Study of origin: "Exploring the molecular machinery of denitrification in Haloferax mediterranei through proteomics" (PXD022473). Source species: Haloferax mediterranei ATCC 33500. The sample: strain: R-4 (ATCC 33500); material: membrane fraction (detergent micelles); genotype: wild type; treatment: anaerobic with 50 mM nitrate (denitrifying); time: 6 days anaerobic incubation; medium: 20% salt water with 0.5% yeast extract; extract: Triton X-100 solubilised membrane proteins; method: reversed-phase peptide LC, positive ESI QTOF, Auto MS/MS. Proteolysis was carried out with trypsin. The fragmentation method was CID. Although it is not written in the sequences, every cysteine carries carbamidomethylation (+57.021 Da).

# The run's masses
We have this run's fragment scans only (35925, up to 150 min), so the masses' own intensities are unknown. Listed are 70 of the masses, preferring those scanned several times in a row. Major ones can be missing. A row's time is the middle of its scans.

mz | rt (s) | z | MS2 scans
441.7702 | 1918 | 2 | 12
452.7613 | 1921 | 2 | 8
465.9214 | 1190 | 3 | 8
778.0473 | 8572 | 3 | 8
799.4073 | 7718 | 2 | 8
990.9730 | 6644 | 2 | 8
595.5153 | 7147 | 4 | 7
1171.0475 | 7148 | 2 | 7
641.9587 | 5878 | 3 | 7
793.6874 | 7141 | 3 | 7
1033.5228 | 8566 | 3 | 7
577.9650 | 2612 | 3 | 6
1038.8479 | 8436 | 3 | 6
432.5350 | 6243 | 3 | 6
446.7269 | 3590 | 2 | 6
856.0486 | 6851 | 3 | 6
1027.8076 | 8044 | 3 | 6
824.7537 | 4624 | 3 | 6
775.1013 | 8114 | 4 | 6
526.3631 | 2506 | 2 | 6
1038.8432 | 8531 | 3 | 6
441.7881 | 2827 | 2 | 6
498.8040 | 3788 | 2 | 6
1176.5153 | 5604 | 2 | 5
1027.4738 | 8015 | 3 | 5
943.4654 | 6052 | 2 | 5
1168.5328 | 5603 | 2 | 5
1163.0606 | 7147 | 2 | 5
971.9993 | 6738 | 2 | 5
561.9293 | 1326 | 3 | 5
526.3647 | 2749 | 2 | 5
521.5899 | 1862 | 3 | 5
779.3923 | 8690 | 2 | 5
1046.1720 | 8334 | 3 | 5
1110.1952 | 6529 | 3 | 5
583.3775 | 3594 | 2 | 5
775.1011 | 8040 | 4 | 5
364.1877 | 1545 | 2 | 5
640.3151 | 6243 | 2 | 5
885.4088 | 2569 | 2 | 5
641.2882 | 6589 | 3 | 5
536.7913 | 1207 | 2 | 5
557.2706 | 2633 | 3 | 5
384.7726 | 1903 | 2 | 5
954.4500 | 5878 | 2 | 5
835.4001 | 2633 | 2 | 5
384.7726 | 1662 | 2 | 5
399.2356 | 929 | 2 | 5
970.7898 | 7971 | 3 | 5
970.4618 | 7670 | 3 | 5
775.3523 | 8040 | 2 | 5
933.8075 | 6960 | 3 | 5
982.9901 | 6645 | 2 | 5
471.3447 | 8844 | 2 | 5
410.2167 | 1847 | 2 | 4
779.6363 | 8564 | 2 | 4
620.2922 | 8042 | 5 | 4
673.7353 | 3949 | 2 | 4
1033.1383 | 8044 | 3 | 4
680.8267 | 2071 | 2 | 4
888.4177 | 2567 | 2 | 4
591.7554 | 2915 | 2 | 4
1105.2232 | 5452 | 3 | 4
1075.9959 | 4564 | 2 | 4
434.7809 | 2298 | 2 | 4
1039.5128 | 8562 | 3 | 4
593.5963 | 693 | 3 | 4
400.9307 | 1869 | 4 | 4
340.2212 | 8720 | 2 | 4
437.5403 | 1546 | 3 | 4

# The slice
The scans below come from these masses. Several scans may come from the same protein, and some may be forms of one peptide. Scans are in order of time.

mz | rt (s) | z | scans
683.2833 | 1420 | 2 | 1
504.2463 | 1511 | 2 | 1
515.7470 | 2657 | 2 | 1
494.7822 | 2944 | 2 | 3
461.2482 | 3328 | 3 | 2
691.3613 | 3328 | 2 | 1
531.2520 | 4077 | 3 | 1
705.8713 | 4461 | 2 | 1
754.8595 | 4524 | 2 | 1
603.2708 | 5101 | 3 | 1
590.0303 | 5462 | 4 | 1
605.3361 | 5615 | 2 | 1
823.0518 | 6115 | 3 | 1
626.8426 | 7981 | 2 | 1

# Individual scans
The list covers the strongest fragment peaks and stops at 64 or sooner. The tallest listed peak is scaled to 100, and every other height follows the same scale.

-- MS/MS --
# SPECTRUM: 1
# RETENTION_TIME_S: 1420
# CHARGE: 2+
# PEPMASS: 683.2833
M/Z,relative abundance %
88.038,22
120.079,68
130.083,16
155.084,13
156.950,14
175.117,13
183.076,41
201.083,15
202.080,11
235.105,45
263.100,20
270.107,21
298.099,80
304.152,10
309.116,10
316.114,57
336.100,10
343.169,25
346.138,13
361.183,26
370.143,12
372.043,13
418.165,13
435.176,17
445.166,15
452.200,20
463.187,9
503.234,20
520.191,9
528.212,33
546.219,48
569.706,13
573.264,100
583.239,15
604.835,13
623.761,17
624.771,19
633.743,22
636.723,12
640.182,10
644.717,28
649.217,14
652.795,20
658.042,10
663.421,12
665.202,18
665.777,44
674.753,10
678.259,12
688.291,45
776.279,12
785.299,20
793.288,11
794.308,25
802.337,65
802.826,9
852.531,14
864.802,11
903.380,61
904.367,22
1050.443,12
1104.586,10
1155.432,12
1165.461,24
Best hit: EADFTNDPDGER, confident
From: Serine protease (spi, I3R703)
Fragment matches:
y1: 175.117
y3: 361.183
y5: 573.264
y6: 688.291
y7: 802.337
y8: 903.380
y8++: 452.200
y9: 1050.443
y10: 1165.461
y10++: 583.239
b3: 316.114
b4: 463.187
b7: 793.288
y3-H2O: 343.169
y7-NH3: 785.299
b2-H2O: 183.076
b3-H2O: 298.099
b4-H2O: 445.166
b5-H2O: 546.219
b7-NH3: 776.279
internal DF: 263.100
internal PDG: 270.107
D immonium: 88.038
F immonium: 120.079

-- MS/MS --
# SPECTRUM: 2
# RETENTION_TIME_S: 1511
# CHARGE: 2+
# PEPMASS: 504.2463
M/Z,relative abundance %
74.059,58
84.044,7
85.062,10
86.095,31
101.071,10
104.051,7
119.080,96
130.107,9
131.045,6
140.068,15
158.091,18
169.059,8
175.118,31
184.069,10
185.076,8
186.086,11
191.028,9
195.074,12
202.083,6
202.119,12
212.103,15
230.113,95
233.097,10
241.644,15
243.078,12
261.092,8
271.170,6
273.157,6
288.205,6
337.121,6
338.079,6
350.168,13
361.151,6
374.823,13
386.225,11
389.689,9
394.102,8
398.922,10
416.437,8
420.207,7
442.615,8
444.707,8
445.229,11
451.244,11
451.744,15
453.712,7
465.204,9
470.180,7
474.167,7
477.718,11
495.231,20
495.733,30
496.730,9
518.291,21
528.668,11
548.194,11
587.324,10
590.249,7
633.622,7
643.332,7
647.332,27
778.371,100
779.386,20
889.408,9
Best hit: TQMEETLR, confident
From: Serine protease (spi, I3R703)
Fragment matches:
y1: 175.118
y2: 288.205
y4: 518.291
y5: 647.332
y6: 778.371
y6++: 389.689
b2: 230.113
b3: 361.151
y1-NH3: 158.091
y7-NH3: 889.408
b2-H2O: 212.103
a1: 74.059
a2: 202.119
parent-H2O++: 495.231
parent-NH3++: 495.733
E-H2O immonium: 84.044
L/I immonium: 86.095
Q immonium: 101.071
M immonium: 104.051

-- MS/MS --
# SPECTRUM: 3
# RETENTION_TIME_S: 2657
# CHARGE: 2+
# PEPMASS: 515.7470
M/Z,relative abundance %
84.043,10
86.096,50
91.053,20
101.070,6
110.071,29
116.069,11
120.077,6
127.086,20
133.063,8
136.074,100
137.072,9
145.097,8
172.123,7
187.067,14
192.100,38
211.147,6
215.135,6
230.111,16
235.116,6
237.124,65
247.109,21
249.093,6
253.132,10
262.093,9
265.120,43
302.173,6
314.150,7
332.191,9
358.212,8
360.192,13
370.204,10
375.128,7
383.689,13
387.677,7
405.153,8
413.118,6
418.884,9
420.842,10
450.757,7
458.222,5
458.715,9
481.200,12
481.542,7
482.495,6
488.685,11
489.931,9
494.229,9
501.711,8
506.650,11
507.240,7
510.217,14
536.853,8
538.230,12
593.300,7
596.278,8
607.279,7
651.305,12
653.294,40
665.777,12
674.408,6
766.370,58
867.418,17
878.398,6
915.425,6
Best hit: YTLGDEVHP, confident
From: Serine protease (spi, I3R703)
Fragment matches:
y1: 116.069
y2: 253.132
y5: 596.278
y6: 653.294
y7: 766.370
y7++: 383.689
y8: 867.418
b2: 265.120
b8: 915.425
b8++: 458.222
b2-H2O: 247.109
b3-H2O: 360.192
a2: 237.124
parent-NH3++: 507.240
E-H2O immonium: 84.043
L/I immonium: 86.096
H immonium: 110.071
Y immonium: 136.074

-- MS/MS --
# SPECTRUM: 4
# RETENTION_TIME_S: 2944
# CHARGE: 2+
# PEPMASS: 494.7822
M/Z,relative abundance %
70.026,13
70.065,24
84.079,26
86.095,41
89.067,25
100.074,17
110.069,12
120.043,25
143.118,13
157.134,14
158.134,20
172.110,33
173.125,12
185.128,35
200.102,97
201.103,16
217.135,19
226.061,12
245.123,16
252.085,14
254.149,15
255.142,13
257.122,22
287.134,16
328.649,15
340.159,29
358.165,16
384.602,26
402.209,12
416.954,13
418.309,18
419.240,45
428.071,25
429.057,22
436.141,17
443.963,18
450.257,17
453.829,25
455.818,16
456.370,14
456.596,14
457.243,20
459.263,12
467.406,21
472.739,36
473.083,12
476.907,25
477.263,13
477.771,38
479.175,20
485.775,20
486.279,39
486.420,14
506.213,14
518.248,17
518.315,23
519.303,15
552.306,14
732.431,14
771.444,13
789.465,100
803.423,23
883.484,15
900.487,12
Best hit: AQGTLVFPR, confident
From: Serine protease (spi, I3R703)
Fragment matches:
y3: 419.240
y4: 518.315
y6: 732.431
y7: 789.465
y8++: 459.263
b2: 200.102
b3: 257.122
b4: 358.165
y2-NH3: 255.142
y3-NH3: 402.209
y7-H2O: 771.444
y8-NH3: 900.487
y8-H2O++: 450.257
b4-H2O: 340.159
b6-H2O: 552.306
a2: 172.110
parent-H2O++: 485.775
parent-NH3++: 486.279
internal QGT: 287.134
P immonium: 70.065
L/I immonium: 86.095
b2 13C: 201.103

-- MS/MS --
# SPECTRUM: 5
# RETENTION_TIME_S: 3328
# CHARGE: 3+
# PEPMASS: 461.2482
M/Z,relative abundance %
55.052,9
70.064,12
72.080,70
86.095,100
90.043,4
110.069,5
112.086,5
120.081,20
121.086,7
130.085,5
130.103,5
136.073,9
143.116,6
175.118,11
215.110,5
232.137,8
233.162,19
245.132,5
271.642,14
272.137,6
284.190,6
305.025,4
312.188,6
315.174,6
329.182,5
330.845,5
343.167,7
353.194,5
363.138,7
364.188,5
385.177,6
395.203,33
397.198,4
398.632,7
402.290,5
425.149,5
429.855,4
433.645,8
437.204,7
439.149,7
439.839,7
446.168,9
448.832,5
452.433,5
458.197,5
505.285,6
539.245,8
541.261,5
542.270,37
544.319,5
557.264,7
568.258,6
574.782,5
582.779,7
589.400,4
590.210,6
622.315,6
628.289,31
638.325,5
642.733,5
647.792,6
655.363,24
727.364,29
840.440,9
Best hit: DKPTDAVLFYGR, probable
From: Serine protease (spi, I3R703)
Fragment matches:
y1: 175.118
y2: 232.137
y3: 395.203
y4: 542.270
y4++: 271.642
y5: 655.363
b5: 557.264
b6: 628.289
b7: 727.364
b7++: 364.188
b8: 840.440
y2-NH3: 215.110
y5-NH3: 638.325
b5-H2O: 539.245
P immonium: 70.064
V immonium: 72.080
L/I immonium: 86.095
R-NH3 immonium: 112.086
F immonium: 120.081

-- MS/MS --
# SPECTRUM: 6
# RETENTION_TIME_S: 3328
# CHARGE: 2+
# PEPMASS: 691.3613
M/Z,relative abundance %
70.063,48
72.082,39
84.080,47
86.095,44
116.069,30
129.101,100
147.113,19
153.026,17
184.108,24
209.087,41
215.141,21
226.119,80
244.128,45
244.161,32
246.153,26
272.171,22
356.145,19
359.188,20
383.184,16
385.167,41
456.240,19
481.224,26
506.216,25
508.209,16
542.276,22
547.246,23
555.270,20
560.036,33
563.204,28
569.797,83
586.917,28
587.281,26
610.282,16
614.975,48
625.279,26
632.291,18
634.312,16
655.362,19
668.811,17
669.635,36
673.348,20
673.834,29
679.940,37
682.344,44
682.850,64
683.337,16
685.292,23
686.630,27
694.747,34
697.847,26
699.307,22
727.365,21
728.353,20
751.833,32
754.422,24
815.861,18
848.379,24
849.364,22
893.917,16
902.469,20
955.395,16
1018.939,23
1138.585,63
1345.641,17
Same neutral mass as scan 5, at another charge and at about the same time. The peaks in common include that scan's b7, y4 and y5.
Best hit: DKPTDAVLFYGR, probable
From: Serine protease (spi, I3R703)
Fragment matches:
y4: 542.276
y5: 655.362
y6: 754.422
y10: 1138.585
y10++: 569.797
b2: 244.128
b7: 727.365
b2-H2O: 226.119
b6-H2O: 610.282
parent-H2O++: 682.344
parent-NH3++: 682.850
P immonium: 70.063
V immonium: 72.082
K-NH3 immonium: 84.080
L/I immonium: 86.095

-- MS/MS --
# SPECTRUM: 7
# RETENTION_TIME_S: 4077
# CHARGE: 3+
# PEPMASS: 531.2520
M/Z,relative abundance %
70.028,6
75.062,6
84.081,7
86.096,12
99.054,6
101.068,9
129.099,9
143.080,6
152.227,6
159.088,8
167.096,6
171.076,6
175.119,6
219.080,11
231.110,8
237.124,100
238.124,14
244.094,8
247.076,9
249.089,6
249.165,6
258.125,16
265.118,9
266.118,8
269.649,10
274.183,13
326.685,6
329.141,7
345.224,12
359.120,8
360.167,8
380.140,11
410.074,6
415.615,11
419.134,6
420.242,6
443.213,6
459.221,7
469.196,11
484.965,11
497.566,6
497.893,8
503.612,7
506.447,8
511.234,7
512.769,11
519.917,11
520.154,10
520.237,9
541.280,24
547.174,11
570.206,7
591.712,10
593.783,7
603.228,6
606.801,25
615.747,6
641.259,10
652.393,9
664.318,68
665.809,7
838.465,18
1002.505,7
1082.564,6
Best hit: TYDMGDAWGHLAVR, confident
From: Glyoxalase (glo, I3R2Z5)
Fragment matches:
y1: 175.119
y2: 274.183
y3: 345.224
y6: 652.393
y7: 838.465
y9++: 512.769
y10++: 541.280
y11++: 606.801
y12++: 664.318
y12+++: 443.213
y13+++: 497.566
b2: 265.118
b3: 380.140
a2: 237.124
internal DM-CO: 219.080
internal GDA: 244.094
internal DM: 247.076
internal AW: 258.125
L/I immonium: 86.096

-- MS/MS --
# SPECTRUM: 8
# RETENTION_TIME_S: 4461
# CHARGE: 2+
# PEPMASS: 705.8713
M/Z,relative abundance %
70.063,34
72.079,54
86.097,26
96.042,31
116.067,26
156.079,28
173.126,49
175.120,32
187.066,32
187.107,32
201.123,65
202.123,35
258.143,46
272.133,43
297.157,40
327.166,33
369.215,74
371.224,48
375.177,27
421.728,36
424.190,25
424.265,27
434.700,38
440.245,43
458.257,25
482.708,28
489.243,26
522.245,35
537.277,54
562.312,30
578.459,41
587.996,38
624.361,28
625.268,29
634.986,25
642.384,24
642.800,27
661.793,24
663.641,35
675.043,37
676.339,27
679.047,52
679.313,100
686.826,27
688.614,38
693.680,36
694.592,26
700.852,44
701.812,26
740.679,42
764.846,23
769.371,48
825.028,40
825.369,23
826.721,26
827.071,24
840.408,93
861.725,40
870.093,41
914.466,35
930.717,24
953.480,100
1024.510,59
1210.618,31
Best hit: SISVALAMTYAGAR, probable
From: Serine protease (spi, I3R703)
Fragment matches:
y1: 175.120
y5: 537.277
y7: 769.371
y8: 840.408
y9: 953.480
y10: 1024.510
y12: 1210.618
b2: 201.123
b5: 458.257
b7: 642.384
b4-H2O: 369.215
b5-H2O: 440.245
b7-H2O: 624.361
a2: 173.126
internal SVA: 258.143
V immonium: 72.079
L/I immonium: 86.097

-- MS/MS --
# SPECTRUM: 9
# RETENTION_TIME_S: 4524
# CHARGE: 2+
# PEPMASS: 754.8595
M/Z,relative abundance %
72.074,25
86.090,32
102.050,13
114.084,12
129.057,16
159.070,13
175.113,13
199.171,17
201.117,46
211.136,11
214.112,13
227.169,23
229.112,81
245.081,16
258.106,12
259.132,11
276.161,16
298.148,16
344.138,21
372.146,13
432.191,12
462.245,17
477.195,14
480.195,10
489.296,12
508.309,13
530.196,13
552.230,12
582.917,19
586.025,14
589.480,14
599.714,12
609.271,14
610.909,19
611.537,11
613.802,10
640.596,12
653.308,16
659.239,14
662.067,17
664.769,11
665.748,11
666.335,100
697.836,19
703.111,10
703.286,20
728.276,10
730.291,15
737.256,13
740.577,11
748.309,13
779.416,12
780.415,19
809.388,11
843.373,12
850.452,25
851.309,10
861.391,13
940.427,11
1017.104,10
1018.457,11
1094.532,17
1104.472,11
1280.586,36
Best hit: VEDADEALGFWTR, confident
From: Glyoxalase (glo, I3R2Z5)
Fragment matches:
y3: 462.245
y5: 666.335
y6: 779.416
y7: 850.452
y9: 1094.532
y11: 1280.586
b6: 659.239
b7: 730.291
b8: 843.373

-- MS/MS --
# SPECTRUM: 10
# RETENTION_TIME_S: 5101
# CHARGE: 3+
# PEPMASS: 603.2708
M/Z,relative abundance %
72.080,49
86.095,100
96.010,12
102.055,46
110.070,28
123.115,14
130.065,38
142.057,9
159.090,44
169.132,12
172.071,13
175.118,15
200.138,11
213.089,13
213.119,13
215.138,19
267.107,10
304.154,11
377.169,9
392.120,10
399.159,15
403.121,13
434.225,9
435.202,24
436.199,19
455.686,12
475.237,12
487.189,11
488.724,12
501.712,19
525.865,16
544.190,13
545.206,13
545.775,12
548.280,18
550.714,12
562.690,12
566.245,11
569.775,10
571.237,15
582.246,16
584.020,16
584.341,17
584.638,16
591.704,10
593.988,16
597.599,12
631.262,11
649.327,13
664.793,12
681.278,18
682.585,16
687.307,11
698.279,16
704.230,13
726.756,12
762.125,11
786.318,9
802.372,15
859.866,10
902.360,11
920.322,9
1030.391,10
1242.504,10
Best hit: ADDLHEYWETLMER, probable
From: Glyoxalase (glo, I3R2Z5)
Fragment matches:
y1: 175.118
y2: 304.154
y3: 435.202
y4: 548.280
y5: 649.327
b6: 681.278
b11++: 687.307
y12-H2O++: 802.372
y13-H2O++: 859.866
b9-H2O++: 571.237
b10-H2O: 1242.504
parent-NH3+++: 597.599
L/I immonium: 86.095
E immonium: 102.055
H immonium: 110.070
W immonium: 159.090

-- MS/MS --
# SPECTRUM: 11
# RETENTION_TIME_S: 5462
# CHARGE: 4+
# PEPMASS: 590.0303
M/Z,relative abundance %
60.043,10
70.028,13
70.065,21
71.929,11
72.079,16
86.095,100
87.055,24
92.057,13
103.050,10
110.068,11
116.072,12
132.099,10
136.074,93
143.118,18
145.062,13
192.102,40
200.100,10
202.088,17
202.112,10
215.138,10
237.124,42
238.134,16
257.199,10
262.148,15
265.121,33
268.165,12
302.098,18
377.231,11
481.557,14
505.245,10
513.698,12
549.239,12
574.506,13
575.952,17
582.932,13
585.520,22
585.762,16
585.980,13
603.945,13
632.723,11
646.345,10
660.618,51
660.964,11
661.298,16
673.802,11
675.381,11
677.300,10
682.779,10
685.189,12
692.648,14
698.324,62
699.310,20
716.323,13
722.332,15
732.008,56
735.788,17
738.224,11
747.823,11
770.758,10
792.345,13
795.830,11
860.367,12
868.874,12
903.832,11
Best hit: not identified

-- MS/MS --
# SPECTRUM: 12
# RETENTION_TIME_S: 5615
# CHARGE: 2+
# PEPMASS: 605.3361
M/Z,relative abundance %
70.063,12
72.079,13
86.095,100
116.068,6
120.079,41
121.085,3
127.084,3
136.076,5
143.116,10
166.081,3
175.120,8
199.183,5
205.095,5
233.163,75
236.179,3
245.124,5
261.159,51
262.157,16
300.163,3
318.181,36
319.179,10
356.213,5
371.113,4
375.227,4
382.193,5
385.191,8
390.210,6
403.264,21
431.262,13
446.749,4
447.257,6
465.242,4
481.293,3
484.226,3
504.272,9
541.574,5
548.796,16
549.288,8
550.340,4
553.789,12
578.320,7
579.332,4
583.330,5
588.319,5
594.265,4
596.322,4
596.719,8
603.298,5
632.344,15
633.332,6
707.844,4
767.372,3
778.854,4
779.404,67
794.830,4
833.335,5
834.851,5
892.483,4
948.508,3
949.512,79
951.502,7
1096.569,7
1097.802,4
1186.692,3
Best hit: LFGIFQELSR, confident
From: Serine protease (spi, I3R703)
Fragment matches:
y1: 175.120
y4: 504.272
y5: 632.344
y6: 779.404
y6++: 390.210
y7: 892.483
y7++: 446.749
y8: 949.512
y9: 1096.569
y9++: 548.796
b2: 261.159
b3: 318.181
b4: 431.262
b8: 948.508
y2-NH3: 245.124
a2: 233.163
parent-H2O++: 596.322
L/I immonium: 86.095
F immonium: 120.079

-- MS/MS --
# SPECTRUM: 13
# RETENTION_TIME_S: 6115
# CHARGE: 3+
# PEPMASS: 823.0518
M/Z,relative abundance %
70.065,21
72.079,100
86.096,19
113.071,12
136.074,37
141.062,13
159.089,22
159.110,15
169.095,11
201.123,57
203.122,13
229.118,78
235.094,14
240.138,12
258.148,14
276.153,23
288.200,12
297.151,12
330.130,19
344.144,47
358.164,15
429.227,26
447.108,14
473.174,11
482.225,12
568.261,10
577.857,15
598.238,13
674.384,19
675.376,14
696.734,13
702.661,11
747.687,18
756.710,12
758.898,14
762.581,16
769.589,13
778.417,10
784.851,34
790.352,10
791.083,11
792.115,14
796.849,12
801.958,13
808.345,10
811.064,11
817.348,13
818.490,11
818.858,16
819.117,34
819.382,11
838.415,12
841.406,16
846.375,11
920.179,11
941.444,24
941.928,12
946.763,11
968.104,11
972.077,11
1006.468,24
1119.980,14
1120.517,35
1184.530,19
Best hit: VEDLEEALDWYTAHLNYEEK, probable
From: Glyoxalase (glo, I3R2Z5)
Fragment matches:
y2: 276.153
y4: 568.261
y12++: 784.851
y15++: 941.444
y19++: 1184.530
b2: 229.118
b3: 344.144
y2-H2O: 258.148
b16-NH3++: 941.928
a2: 201.123
internal EEA: 330.130
V immonium: 72.079
L/I immonium: 86.096
Y immonium: 136.074
W immonium: 159.089

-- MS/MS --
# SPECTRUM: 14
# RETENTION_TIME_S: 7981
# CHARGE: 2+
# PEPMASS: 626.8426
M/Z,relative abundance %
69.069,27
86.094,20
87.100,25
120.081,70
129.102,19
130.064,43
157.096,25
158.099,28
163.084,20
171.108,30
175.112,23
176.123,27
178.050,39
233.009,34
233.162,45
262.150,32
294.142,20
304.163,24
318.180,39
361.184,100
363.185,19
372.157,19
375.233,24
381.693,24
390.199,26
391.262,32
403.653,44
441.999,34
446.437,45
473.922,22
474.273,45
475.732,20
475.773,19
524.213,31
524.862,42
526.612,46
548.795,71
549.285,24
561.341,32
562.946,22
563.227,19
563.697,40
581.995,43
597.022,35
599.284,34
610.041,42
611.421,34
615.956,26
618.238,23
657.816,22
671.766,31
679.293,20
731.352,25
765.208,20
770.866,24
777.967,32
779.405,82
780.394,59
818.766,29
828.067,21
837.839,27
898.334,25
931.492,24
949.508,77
Against scan 12, the neutral mass is about 43.01 Da heavier. Shared peaks include scan 12's y6, y8 and y9++. Shifted by that mass: that scan's b2 to 304.163, b3 to 361.184, b4 to 474.273.
Best hit: [Carbamyl]-LFGIFQELSR, probable
From: Serine protease (spi, I3R703)
Fragment matches:
y2: 262.150
y3: 375.233
y6: 779.405
y6++: 390.199
y8: 949.508
y9++: 548.795
b1: 157.096
b2: 304.163
b3: 361.184
b4: 474.273
y6-NH3++: 381.693
y8-H2O: 931.492
a1: 129.102
internal FGI: 318.180
L/I immonium: 86.094
F immonium: 120.081

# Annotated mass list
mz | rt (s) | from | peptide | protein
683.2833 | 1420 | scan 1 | EADFTNDPDGER | spi
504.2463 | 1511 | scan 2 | TQMEETLR | spi
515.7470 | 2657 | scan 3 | YTLGDEVHP | spi
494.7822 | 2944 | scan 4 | AQGTLVFPR | spi
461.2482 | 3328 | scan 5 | DKPTDAVLFYGR | spi
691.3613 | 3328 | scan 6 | DKPTDAVLFYGR | spi
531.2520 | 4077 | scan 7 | TYDMGDAWGHLAVR | glo
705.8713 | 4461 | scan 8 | SISVALAMTYAGAR | spi
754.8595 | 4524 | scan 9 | VEDADEALGFWTR | glo
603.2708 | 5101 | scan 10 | ADDLHEYWETLMER | glo
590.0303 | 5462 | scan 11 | unlabelled | -
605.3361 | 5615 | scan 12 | LFGIFQELSR | spi
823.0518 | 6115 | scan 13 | VEDLEEALDWYTAHLNYEEK | glo
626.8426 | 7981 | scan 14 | [Carbamyl]-LFGIFQELSR | spi

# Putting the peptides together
- Scans 1, 2, 3, 4, 5, 6, 8, 12 and 14: 7 peptides of Serine protease (spi, I3R703). These scans cover residues 98-111, 116-132, 193-204, 323-341 and 431-442 of its 453 residues.
- Scans 7, 9, 10 and 13: 4 peptides of Glyoxalase (glo, I3R2Z5). These scans cover residues 12-31, 141-153 and 195-222 of its 259 residues.